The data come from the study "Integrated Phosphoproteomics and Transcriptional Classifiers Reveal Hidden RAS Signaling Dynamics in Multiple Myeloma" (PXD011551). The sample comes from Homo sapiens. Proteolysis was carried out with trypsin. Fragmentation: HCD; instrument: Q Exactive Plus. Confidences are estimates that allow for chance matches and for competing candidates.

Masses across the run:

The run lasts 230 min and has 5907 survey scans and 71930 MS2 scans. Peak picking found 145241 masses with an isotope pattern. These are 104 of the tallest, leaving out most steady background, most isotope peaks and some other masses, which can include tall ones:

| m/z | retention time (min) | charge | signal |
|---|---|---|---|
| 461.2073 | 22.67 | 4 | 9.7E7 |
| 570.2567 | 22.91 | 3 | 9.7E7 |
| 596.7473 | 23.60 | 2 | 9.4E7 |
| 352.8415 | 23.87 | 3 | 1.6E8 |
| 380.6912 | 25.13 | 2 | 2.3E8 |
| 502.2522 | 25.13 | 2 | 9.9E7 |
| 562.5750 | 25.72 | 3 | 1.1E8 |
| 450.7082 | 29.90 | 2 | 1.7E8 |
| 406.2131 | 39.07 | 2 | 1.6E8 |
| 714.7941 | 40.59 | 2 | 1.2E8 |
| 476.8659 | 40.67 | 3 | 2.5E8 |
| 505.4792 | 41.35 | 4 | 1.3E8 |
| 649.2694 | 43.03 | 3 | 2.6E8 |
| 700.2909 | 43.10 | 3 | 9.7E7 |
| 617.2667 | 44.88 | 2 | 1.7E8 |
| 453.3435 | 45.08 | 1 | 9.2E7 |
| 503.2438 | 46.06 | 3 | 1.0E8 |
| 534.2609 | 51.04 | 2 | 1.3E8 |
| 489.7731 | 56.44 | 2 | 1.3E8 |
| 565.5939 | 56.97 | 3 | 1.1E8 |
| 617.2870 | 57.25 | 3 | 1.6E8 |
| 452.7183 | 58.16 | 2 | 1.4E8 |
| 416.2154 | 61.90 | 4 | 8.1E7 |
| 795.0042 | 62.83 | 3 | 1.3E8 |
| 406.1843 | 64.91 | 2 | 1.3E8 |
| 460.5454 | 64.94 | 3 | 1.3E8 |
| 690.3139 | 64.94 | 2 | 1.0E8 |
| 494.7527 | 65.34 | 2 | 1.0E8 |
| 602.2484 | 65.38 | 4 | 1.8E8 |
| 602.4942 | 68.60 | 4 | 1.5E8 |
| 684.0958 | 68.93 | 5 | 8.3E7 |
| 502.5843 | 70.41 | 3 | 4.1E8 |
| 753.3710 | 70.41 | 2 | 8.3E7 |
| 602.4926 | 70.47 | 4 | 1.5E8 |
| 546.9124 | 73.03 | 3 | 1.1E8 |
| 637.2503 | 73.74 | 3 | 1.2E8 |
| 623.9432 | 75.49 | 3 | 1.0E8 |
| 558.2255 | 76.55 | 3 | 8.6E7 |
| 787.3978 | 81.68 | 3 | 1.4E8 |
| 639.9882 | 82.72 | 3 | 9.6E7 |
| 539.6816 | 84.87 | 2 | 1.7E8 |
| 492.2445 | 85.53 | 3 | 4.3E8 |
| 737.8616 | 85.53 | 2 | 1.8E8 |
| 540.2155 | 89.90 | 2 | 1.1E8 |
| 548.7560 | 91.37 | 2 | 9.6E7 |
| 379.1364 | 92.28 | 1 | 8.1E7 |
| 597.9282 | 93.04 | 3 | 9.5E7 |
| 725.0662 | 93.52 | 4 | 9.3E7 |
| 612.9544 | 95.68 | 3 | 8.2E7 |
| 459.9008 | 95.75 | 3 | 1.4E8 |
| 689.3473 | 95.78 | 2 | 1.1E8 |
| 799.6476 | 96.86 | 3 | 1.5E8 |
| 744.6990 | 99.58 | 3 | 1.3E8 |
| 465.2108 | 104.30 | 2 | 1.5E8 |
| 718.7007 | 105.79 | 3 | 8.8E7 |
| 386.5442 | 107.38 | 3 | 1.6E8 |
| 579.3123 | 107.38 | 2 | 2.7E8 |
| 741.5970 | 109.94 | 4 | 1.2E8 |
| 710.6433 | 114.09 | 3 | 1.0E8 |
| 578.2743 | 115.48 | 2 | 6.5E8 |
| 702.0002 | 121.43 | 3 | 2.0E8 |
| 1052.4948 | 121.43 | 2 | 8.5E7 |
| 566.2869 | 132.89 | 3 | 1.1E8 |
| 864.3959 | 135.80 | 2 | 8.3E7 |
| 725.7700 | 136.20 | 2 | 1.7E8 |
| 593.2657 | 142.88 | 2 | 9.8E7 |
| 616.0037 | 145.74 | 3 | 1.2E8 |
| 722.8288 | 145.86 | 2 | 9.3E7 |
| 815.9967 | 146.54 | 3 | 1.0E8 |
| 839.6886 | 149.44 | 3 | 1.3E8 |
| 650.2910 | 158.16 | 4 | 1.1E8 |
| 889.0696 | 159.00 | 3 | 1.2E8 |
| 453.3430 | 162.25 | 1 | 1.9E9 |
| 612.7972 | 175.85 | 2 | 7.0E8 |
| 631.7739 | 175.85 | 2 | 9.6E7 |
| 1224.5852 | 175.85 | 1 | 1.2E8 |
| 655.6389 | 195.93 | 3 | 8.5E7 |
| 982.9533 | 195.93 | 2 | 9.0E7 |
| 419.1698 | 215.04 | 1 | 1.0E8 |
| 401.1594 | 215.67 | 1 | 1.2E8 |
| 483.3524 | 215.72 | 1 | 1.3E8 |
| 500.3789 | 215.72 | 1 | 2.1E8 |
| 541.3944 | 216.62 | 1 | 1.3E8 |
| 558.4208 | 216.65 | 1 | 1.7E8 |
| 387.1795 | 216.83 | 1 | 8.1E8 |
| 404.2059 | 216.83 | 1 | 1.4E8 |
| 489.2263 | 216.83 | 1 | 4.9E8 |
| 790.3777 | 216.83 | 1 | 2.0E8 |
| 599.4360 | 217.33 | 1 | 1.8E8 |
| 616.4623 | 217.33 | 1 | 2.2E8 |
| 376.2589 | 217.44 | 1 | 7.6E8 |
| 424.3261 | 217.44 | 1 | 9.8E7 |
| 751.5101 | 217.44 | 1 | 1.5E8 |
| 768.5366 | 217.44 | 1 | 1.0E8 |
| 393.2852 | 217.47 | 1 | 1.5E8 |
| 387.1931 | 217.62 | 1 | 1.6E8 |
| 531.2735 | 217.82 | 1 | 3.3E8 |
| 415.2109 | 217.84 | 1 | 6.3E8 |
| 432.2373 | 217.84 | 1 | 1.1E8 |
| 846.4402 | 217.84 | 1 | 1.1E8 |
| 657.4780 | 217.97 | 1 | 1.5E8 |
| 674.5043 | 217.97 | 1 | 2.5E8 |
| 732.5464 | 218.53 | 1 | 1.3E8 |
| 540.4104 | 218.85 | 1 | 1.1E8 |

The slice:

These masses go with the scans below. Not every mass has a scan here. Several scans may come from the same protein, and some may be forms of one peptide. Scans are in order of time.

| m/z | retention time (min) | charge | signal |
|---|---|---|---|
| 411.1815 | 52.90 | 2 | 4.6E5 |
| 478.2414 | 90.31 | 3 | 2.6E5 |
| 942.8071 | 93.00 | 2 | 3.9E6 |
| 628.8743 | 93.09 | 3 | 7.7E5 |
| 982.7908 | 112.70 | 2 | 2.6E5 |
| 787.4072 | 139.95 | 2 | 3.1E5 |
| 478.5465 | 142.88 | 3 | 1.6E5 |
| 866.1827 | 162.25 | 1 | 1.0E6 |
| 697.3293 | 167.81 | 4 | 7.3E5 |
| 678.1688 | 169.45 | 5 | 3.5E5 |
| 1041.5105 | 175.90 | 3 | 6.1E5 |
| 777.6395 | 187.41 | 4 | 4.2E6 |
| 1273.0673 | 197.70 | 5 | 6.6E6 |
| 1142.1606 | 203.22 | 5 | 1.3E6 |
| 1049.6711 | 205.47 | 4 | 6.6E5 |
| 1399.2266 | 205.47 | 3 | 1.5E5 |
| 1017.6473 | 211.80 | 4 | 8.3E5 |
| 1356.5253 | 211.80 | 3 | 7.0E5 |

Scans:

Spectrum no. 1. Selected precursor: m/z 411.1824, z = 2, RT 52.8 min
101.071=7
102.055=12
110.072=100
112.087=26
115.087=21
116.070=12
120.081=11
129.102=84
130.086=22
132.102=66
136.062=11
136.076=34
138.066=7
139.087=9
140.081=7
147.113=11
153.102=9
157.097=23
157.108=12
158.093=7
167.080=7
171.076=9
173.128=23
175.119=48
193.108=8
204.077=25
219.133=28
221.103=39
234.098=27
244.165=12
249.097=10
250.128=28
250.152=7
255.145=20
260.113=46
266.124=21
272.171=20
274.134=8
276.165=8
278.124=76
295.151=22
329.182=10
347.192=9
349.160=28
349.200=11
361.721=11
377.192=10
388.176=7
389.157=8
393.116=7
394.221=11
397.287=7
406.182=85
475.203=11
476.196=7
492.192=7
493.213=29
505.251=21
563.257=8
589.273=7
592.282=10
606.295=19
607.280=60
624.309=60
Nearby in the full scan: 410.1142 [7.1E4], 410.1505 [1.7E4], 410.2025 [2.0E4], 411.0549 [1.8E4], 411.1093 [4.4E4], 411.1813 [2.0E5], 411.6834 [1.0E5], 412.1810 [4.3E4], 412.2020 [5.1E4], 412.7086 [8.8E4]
Matches:
- VGT[Phospho]HQSL, 98%
Source protein: Butyrophilin subfamily 2 member A1 (BTN2A1, Q7KYR7) (or a close relative)
Explained peaks: imm(Q) = 101.071, imm(H) = 110.072, a2 = 129.102, y1 = 132.102, b2-H2O = 139.087, b2 = 157.097, y2 = 219.133, y3-H2O = 329.182, y3 = 347.192, b4-H3PO4 = 377.192, b5-H3PO4 = 505.251, b6-H3PO4 = 592.282, y6-H3PO4 = 624.309

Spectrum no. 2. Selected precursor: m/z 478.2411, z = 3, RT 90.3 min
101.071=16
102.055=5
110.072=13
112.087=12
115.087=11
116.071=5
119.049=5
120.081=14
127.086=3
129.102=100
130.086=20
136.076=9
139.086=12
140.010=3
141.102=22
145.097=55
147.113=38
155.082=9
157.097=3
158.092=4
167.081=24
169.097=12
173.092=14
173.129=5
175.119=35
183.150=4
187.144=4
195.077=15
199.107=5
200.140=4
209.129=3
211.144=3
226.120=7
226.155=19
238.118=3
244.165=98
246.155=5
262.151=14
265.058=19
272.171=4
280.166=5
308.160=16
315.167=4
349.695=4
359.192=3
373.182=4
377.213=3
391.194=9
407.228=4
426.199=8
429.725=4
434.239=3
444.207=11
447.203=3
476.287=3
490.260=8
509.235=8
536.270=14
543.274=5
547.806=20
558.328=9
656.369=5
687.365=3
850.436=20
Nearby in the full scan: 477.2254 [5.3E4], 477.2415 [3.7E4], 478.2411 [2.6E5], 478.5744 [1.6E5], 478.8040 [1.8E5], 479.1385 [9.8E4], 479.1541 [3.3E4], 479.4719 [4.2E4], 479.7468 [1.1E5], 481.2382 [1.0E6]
Matches:
- TAPS[Phospho]PLVEAKDPK, 95%
Source protein: DENN domain-containing protein 1A (DENND1A, Q8TEH3)
Explained peaks: imm(E) = 102.055, y1-H2O = 129.102, y1-NH3 = 130.086, a2 = 145.097, y1 = 147.113, b2-H2O = 155.082, b2 = 173.092, y2-H2O = 226.155, y2 = 244.165, AKD internal = 315.167, y3 = 359.192, EAKD internal = 444.207, y5 = 558.328, y6 = 687.365

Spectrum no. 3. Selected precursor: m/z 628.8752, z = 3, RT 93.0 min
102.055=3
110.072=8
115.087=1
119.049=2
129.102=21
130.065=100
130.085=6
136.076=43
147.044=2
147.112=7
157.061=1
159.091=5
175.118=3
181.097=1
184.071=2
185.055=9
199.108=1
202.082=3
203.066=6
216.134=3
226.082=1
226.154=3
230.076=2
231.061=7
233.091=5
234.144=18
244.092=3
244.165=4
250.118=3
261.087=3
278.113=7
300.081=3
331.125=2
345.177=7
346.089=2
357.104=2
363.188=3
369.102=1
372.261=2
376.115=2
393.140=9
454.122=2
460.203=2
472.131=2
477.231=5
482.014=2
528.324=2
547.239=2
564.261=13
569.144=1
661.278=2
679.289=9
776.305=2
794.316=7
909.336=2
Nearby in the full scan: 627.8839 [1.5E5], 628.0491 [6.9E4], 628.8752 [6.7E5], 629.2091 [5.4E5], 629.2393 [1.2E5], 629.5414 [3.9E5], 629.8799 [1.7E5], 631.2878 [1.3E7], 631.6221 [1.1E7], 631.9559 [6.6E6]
Matches:
- YNDWS[Phospho]DDDDDSNESK, 99%
Source protein: Armadillo repeat-containing X-linked protein 3 (ARMCX3, Q9UH62)
Explained peaks: imm(E) = 102.055, y1-H2O = 129.102, y1-NH3 = 130.085, imm(Y) = 136.076, y1 = 147.112, imm(W) = 159.091, SN-H2O internal = 184.071, DS-H2O internal = 185.055, SN internal = 202.082, DS internal = 203.066, y2-H2O = 216.134, NE-H2O internal = 226.082, ND internal = 230.076, DD internal = 231.061, y2 = 234.144, NE internal = 244.092, a2 = 250.118, b2-NH3 = 261.087, b2 = 278.113, SNE internal = 331.125, y3-H2O = 345.177, DDD internal = 346.089, y3 = 363.188, b3-NH3 = 376.115, b3 = 393.140, y4-NH3 = 460.203, y4 = 477.231, y5-NH3 = 547.239, y5 = 564.261, y6-H2O = 661.278, y6 = 679.289, y7-H2O = 776.305, y7 = 794.316, y8 = 909.336

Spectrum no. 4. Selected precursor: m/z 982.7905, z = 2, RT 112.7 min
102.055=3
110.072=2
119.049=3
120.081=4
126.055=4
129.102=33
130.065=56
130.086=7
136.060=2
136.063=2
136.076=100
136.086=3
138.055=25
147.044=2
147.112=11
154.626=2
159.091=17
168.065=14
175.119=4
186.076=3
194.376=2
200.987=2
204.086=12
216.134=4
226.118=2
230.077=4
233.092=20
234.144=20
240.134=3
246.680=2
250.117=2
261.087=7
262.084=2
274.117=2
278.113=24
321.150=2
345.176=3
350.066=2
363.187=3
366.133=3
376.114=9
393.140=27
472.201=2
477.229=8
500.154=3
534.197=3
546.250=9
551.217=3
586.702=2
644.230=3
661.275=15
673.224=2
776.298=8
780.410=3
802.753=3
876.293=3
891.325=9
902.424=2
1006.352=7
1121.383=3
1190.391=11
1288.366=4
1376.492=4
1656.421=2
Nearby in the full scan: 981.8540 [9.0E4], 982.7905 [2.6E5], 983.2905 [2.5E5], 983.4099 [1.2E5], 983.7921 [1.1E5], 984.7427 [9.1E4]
Compared with scan 3, the neutral mass is about 79.96 Da heavier. Shared peaks include that scan's b2, b3, y1, y2, y3 and y4. Shifted by that mass: scan 3's y5 to 644.230.
Matches:
- YNDWS[Phospho]DDDDDS[Phospho]NESK, 99%
Source protein: Armadillo repeat-containing X-linked protein 3 (ARMCX3, Q9UH62)
Explained peaks: imm(E) = 102.055, y1-H2O = 129.102, y1-NH3 = 130.086, imm(Y) = 136.076, y1 = 147.112, imm(W) = 159.091, y2-H2O = 216.134, ND internal = 230.077, y2 = 234.144, a2 = 250.117, b2-NH3 = 261.087, b2 = 278.113, y3-H2O = 345.176, y3 = 363.187, b3-NH3 = 376.114, b3 = 393.140, y4 = 477.229, y5-H3PO4 = 546.250, y5 = 644.230, y6-H3PO4 = 661.275, y7-H3PO4 = 776.298, y8-H3PO4 = 891.325, y9-H3PO4 = 1006.352, y10-H3PO4 = 1121.383

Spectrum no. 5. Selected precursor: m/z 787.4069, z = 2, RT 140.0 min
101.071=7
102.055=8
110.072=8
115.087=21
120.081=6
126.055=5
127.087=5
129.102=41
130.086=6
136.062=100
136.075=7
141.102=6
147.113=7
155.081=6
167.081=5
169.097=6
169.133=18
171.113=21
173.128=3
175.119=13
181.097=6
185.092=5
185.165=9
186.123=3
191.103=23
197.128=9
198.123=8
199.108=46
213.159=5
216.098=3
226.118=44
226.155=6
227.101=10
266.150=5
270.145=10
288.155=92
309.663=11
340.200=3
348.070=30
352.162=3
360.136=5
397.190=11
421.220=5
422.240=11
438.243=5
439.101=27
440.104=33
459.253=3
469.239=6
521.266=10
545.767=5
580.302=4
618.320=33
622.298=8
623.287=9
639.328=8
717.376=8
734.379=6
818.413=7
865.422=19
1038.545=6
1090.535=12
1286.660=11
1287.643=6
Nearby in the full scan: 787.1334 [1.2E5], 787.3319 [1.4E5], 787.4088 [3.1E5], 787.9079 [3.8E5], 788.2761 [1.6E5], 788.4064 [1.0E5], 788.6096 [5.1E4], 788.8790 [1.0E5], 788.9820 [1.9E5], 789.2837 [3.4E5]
Matches:
- GGKPEPPAMPQPVPTA, 90%
Source protein: Small ribosomal subunit protein uS3 (RPS3, P23396)
Explained peaks: imm(Q) = 101.071, imm(E) = 102.055, y2 = 191.103, b3-NH3 = 226.118, PPA internal = 266.150, y3-H2O = 270.145, y3 = 288.155, b4 = 340.200, PPAM internal = 397.190, PQPV internal = 422.240, b5 = 469.239, b11 2+ = 545.767, PPAMPQ internal = 622.298, PEPPAM internal = 623.287, b8 = 734.379, b9 = 865.422, b11 = 1090.535, b13 = 1286.660

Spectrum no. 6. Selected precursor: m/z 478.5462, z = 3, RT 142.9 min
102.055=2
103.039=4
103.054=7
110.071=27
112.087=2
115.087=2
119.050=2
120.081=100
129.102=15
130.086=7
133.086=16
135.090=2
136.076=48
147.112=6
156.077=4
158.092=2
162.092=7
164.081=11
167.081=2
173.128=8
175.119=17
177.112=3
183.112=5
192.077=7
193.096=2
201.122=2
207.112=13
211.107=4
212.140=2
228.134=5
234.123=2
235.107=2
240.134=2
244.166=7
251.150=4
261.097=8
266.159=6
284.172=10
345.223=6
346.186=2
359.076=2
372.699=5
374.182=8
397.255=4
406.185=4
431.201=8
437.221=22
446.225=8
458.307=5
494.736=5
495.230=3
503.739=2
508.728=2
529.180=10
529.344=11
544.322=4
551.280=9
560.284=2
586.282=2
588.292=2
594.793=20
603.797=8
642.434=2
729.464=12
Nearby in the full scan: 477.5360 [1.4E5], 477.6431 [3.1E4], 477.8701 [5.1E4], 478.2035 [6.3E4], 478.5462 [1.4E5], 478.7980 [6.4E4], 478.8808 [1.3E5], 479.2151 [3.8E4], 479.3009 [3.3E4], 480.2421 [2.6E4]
Matches:
- FSLDERS[Phospho]LAC[Carbamidomethyl]R, 98%
Source protein: Lysine-specific demethylase 3B (KDM3B, Q7LBC6)
Explained peaks: imm(E) = 102.055, imm(R-NH3) = 112.087, imm(F) = 120.081, y1-NH3 = 158.092, y1 = 175.119, a2 = 207.112, b2 = 235.107, y6-H3PO4 2+ = 372.699, y3 = 406.185, y7-H3PO4 2+ = 437.221, y8-H3PO4 2+ = 494.736, y9-H3PO4 2+ = 551.280, y5-H3PO4 = 588.292, y10-H3PO4 2+ = 594.793

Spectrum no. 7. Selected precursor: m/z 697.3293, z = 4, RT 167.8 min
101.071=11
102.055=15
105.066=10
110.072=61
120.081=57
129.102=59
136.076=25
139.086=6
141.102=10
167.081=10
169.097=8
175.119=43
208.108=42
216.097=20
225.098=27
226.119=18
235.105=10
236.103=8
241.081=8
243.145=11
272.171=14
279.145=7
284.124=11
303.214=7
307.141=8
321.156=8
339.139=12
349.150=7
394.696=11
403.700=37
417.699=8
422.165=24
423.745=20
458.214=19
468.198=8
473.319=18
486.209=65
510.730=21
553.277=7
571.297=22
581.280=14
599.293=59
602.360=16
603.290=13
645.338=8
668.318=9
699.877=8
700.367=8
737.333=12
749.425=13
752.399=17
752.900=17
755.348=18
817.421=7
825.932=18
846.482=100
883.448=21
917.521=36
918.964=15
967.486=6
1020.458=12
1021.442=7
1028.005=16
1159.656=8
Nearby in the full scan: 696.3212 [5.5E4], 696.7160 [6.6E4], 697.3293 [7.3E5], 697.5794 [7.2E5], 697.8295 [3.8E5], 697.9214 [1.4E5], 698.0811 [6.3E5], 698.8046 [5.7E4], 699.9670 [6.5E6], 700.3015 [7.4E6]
Matches:
- HSGGFLSS[Phospho]PADFSQENKAPFEAVKR, 85%
- HSGGFLS[Phospho]SPADFSQENKAPFEAVKR, 15%
Source protein: Lysine-specific demethylase 3B (KDM3B, Q7LBC6)
Explained peaks for the leading candidate: imm(Q) = 101.071, imm(E) = 102.055, imm(H) = 110.072, imm(F) = 120.081, PA-CO internal = 141.102, PA internal = 169.097, y1 = 175.119, SQ internal = 216.097, b2 = 225.098, NK internal = 243.145, PAD internal = 284.124, y2 = 303.214, b4 = 339.139, SGGF internal = 349.150, y7 2+ = 423.745, a5 = 458.214, b5-H2O = 468.198, y4 = 473.319, b5 = 486.209, a6 = 571.297, b6-H2O = 581.280, b6 = 599.293, y5 = 602.360, b7-H2O = 668.318, y12-H2O 2+ = 699.877, y12-NH3 2+ = 700.367, y6 = 749.425, y13 2+ = 752.399, y13 2+ iso1 = 752.900, b8-H3PO4 = 755.348, y14-NH3 2+ = 817.421, y14 2+ = 825.932, y7 = 846.482, y15 2+ = 883.448, y8 = 917.521, y16 2+ = 918.964, y17 2+ = 967.486, y10 = 1159.656

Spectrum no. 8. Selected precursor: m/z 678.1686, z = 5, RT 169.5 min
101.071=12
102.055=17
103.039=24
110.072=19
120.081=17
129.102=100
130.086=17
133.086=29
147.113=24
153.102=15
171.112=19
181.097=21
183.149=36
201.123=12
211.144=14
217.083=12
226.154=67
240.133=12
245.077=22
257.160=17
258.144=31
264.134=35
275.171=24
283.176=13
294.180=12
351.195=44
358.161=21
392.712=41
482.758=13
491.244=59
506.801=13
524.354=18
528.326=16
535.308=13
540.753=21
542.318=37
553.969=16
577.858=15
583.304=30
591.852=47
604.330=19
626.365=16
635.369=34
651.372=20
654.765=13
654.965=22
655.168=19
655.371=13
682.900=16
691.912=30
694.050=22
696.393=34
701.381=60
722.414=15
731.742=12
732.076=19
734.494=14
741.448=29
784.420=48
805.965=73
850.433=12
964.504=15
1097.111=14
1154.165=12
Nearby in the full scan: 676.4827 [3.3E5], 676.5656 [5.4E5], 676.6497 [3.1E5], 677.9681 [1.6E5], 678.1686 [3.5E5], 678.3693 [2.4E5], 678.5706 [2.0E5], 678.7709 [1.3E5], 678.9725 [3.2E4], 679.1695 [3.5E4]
Matches:
- IGPKKPLPDHVSIVEPKDEILPTT[Phospho]PISEQK with an M+1 precursor, 95%
Source protein: Small ribosomal subunit protein uS3 (RPS3, P23396)
Explained peaks: imm(Q) = 101.071, imm(E) = 102.055, imm(H) = 110.072, y1-H2O = 129.102, y1-NH3 = 130.086, y1 = 147.113, b2-H2O = 153.102, b2 = 171.112, PL-CO internal = 183.149, SI internal = 201.123, PL internal = 211.144, SE internal = 217.083, PK internal = 226.154, DE internal = 245.077, y2-H2O = 257.160, y2-NH3 = 258.144, y2 = 275.171, GPK internal = 283.176, y6 2+ = 351.195, DEI internal = 358.161, y7-H3PO4 2+ = 392.712, y4 = 491.244, b5 = 524.354, y9 2+ = 540.753, b10 2+ = 542.318, PKDEI internal = 583.304, b11 2+ = 591.852, y5 = 604.330, b12-H2O 2+ = 626.365, b12 2+ = 635.369, b13-H2O 2+ = 682.900, b13 2+ = 691.912, b19 3+ = 694.050, PKDEIL internal = 696.393, y6 = 701.381, b20 3+ = 731.742, b20 3+ iso1 = 732.076, b7 = 734.494, b14 2+ = 741.448, y7-H3PO4 = 784.420, b15 2+ = 805.965, b20 2+ = 1097.111

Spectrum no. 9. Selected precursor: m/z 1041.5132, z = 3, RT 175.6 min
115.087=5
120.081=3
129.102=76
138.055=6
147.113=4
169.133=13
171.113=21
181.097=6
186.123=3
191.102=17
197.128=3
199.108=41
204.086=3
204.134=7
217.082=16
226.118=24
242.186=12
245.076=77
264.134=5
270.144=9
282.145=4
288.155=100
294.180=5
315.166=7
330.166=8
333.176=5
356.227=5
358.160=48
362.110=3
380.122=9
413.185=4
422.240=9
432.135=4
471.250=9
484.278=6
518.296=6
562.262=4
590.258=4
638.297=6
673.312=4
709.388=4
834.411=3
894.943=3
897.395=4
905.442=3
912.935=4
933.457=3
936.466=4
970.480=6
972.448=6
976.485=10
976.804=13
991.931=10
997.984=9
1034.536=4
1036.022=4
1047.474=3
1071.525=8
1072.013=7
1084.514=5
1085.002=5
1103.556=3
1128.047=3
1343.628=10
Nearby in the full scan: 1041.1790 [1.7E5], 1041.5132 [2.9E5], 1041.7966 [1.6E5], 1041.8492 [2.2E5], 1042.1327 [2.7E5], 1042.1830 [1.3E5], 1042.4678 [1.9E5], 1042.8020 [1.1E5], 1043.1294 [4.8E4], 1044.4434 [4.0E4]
Matches:
- DEILPTT[Phospho]PISEQKGGKPEPPAM[Oxidation]PQPVPTA with an M+1 precursor, 40%
- DEILPTTPIS[Phospho]EQKGGKPEPPAM[Oxidation]PQPVPTA with an M+1 precursor, 35%
- DEILPT[Phospho]TPISEQKGGKPEPPAM[Oxidation]PQPVPTA with an M+1 precursor, 15%
Source protein: Small ribosomal subunit protein uS3 (RPS3, P23396)
Explained peaks for the leading candidate: PV-CO internal = 169.133, PT-CO internal = 171.113, PT-H2O internal = 181.097, KG internal = 186.123, y2 = 191.102, PV internal = 197.128, PT internal = 199.108, a2 = 217.082, PQ internal = 226.118, b2 = 245.076, y3-H2O = 270.144, y3 = 288.155, PVP internal = 294.180, a3 = 330.166, b3 = 358.160, PTT[Phospho]-H2O internal = 362.110, PTT[Phospho] internal = 380.122, PPAM[Oxidation] internal = 413.185, PQPV internal = 422.240, b4 = 471.250, y5 = 484.278, PTT[Phospho]PI internal = 590.258, PPAM[Oxidation]PQ internal = 638.297, y7 = 709.388, b17 2+ = 936.466, y11-H2O = 1103.556

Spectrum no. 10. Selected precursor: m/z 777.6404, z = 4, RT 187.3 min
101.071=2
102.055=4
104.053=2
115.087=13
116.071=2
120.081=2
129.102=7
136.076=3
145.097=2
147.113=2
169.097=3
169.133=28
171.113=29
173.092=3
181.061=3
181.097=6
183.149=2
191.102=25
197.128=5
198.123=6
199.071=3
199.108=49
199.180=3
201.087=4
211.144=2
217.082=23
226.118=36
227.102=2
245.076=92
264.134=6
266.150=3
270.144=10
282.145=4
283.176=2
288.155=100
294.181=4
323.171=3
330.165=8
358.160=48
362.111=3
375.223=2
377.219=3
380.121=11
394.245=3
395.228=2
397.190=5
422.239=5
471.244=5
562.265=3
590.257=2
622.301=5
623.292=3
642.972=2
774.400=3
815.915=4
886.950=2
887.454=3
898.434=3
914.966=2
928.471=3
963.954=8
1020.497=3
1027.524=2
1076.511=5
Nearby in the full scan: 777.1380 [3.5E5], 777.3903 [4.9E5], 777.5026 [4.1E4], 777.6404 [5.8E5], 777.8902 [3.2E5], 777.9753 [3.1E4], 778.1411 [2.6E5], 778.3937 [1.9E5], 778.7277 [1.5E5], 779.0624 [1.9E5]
Matches:
- DEILPTT[Phospho]PISEQKGGKPEPPAMPQPVPTA with an M+2 precursor, 40%
- DEILPT[Phospho]TPISEQKGGKPEPPAMPQPVPTA with an M+2 precursor, 10%
- DEILPTTPIS[Phospho]EQKGGKPEPPAMPQPVPTA with an M+2 precursor, 10%
- other, 40%
Source protein: Small ribosomal subunit protein uS3 (RPS3, P23396), if the peptide is right
Explained peaks for the leading candidate: imm(Q) = 101.071, imm(E) = 102.055, imm(M) = 104.053, PA internal = 169.097, PV-CO internal = 169.133, PT-CO internal = 171.113, y2-H2O = 173.092, PT-H2O internal = 181.097, LP-CO internal = 183.149, y2 = 191.102, PV internal = 197.128, PQ-CO internal = 198.123, PT internal = 199.108, LP internal = 211.144, a2 = 217.082, PQ internal = 226.118, PE internal = 227.102, b2 = 245.076, PPA internal = 266.150, y3-H2O = 270.144, GKP internal = 283.176, y3 = 288.155, PVP internal = 294.181, PQP internal = 323.171, a3 = 330.165, b3 = 358.160, PTT[Phospho]-H2O internal = 362.111, PTT[Phospho] internal = 380.121, PVPT internal = 395.228, PPAM internal = 397.190, PQPV internal = 422.239, b4 = 471.244, PTT[Phospho]PI internal = 590.257, PPAMPQ internal = 622.301

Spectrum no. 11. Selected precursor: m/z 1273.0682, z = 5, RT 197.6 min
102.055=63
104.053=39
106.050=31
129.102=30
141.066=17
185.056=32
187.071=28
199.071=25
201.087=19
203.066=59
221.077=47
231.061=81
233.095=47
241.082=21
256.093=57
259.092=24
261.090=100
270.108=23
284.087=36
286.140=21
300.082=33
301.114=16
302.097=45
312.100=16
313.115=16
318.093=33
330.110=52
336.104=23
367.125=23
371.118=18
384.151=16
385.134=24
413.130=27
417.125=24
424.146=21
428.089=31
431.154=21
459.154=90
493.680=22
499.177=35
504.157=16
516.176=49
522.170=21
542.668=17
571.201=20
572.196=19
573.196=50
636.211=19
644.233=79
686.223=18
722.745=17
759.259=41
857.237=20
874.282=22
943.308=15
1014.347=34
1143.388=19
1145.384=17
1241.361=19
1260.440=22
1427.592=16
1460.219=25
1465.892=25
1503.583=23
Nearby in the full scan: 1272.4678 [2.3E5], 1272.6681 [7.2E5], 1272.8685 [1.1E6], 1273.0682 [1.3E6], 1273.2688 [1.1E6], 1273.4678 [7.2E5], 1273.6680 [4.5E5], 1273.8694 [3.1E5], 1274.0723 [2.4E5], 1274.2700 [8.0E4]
Matches: no peptide assigned

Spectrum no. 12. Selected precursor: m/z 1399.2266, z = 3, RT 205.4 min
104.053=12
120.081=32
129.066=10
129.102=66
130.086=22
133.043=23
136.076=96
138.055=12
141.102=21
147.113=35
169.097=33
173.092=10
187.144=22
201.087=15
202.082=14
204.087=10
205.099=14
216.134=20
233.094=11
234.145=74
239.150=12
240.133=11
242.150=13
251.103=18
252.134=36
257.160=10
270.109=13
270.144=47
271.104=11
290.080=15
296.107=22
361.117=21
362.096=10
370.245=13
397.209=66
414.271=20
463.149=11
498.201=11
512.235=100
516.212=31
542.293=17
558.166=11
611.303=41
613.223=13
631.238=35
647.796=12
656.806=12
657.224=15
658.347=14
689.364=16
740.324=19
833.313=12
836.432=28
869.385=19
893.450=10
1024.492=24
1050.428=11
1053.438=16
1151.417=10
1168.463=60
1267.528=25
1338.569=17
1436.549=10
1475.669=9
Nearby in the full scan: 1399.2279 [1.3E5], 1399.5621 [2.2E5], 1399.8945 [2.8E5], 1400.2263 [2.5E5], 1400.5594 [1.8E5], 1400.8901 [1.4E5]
Matches:
- KQLGDFFGMSNSYAEC[Carbamidomethyl]YPATMDDMAVDS[Phospho]DEEVDYSK, 99%
Source protein: Protein Red (IK, Q13123)
Explained peaks: imm(M) = 104.053, b2-H2O 2+ = 120.081, y1-H2O = 129.102, y1-NH3 = 130.086, imm(C(cam)) = 133.043, imm(Y) = 136.076, PA-CO internal = 141.102, y1 = 147.113, PA internal = 169.097, AT internal = 173.092, AE internal = 201.087, SN internal = 202.082, FG internal = 205.099, y2-H2O = 216.134, TM internal = 233.094, y2 = 234.145, b2-H2O = 239.150, b2-NH3 = 240.133, QL internal = 242.150, SY internal = 251.103, PAT-H2O internal = 252.134, b2 = 257.160, PAT internal = 270.144, EC[Carbamidomethyl] internal = 290.080, AEC[Carbamidomethyl] internal = 361.117, b3 = 370.245, y3 = 397.209, TMDD internal = 463.149, y4 = 512.235, PATMD internal = 516.212, b5 = 542.293, y5 = 611.303, PATMDD internal = 631.238, b12-H2O 2+ = 647.796, b12 2+ = 656.806, b6 = 689.364, b7 = 836.432, y7 = 869.385, b8 = 893.450, b9 = 1024.492, y19-H3PO4 2+ = 1050.428, y9-H3PO4 = 1053.438, y9 = 1151.417, y10-H3PO4 = 1168.463, y11-H3PO4 = 1267.528, y12-H3PO4 = 1338.569, y12 = 1436.549, b13 = 1475.669

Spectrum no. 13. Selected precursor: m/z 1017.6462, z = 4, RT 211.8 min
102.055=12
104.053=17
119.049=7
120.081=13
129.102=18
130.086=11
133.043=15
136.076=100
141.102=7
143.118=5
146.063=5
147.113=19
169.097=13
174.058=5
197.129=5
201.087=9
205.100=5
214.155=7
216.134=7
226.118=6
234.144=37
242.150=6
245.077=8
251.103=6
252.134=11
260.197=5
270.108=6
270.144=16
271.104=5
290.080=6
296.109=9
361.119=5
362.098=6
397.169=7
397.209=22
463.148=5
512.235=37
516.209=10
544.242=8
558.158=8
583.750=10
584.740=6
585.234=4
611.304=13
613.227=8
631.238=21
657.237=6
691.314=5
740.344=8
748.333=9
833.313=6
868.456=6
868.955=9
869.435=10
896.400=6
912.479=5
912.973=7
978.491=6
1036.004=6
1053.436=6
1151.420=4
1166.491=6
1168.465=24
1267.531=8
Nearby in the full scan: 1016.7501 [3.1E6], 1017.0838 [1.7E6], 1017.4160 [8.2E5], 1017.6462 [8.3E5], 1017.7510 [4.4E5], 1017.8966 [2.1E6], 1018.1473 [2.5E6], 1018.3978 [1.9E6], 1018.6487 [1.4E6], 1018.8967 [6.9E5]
Compared with scan 12, the neutral mass is about 128.10 Da lighter. Recurring here: that scan's y1, y2, y3, y4, y5 and y9. Moved by the same mass: scan 12's b3 to 242.150 (b2 here), b9 to 896.400 (b8 here).
Matches:
- QLGDFFGMSNSYAEC[Carbamidomethyl]YPATMDDMAVDS[Phospho]DEEVDYSK, 90%
Source protein: Protein Red (IK, Q13123)
Explained peaks: imm(E) = 102.055, imm(M) = 104.053, imm(F) = 120.081, y1-H2O = 129.102, y1-NH3 = 130.086, imm(C(cam)) = 133.043, imm(Y) = 136.076, PA-CO internal = 141.102, y1 = 147.113, PA internal = 169.097, AE internal = 201.087, a2 = 214.155, y2-H2O = 216.134, y2 = 234.144, b2 = 242.150, DE internal = 245.077, SY internal = 251.103, PAT-H2O internal = 252.134, PAT internal = 270.144, EC[Carbamidomethyl] internal = 290.080, AEC[Carbamidomethyl] internal = 361.119, b4-NH3 = 397.169, y3 = 397.209, TMDD internal = 463.148, y4 = 512.235, PATMD internal = 516.209, b5-NH3 = 544.242, y10-H3PO4 2+ = 584.740, y5 = 611.304, PATMDD internal = 631.238, b6-NH3 = 691.314, y6 = 740.344, b7-NH3 = 748.333, b8 = 896.400, y9-H3PO4 = 1053.436, y9 = 1151.420, b11-H2O = 1166.491, y10-H3PO4 = 1168.465, y11-H3PO4 = 1267.531

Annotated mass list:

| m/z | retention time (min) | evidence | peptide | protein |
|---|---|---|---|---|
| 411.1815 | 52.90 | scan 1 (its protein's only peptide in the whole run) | VGT[Phospho]HQSL | BTN2A1 (or a close relative) (rests on one peptide) |
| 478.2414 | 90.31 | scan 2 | TAPS[Phospho]PLVEAKDPK | DENND1A |
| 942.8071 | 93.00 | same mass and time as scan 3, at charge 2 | YNDWS[Phospho]DDDDDSNESK | ARMCX3 |
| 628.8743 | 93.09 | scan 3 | YNDWS[Phospho]DDDDDSNESK | ARMCX3 |
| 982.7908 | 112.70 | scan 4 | YNDWS[Phospho]DDDDDS[Phospho]NESK | ARMCX3 |
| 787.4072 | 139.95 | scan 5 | GGKPEPPAMPQPVPTA | RPS3 |
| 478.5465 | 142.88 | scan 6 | FSLDERS[Phospho]LAC[Carbamidomethyl]R | KDM3B |
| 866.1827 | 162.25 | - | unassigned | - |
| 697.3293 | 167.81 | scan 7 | HSGGFLSS[Phospho]PADFSQENKAPFEAVKR (site uncertain) | KDM3B |
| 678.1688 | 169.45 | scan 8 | IGPKKPLPDHVSIVEPKDEILPTT[Phospho]PISEQK with an M+1 precursor | RPS3 |
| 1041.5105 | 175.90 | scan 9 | DEILPTT[Phospho]PISEQKGGKPEPPAM[Oxidation]PQPVPTA with an M+1 precursor (site uncertain) | RPS3 |
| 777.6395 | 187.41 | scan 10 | DEILPTT[Phospho]PISEQKGGKPEPPAMPQPVPTA with an M+2 precursor (only a guess) | RPS3, if the peptide is right |
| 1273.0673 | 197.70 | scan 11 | unassigned | - |
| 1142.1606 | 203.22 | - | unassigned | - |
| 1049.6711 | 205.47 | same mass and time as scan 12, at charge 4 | KQLGDFFGMSNSYAEC[Carbamidomethyl]YPATMDDMAVDS[Phospho]DEEVDYSK | IK |
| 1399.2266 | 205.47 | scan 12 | KQLGDFFGMSNSYAEC[Carbamidomethyl]YPATMDDMAVDS[Phospho]DEEVDYSK | IK |
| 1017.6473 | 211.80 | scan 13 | QLGDFFGMSNSYAEC[Carbamidomethyl]YPATMDDMAVDS[Phospho]DEEVDYSK | IK |
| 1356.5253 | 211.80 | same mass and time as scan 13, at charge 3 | QLGDFFGMSNSYAEC[Carbamidomethyl]YPATMDDMAVDS[Phospho]DEEVDYSK | IK |

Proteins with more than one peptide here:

- Scans 5, 8 and 9: 3 peptides of Small ribosomal subunit protein uS3 (RPS3, P23396). These scans cover residues 198-243 of its 243 residues. Scan 10 may belong here too.
- Scans 6 and 7: 2 peptides of Lysine-specific demethylase 3B (KDM3B, Q7LBC6). These scans cover residues 772-807 of its 1761 residues.
- Scans 12 and 13: 2 peptides of Protein Red (IK, Q13123). These scans cover residues 433-468 of its 557 residues.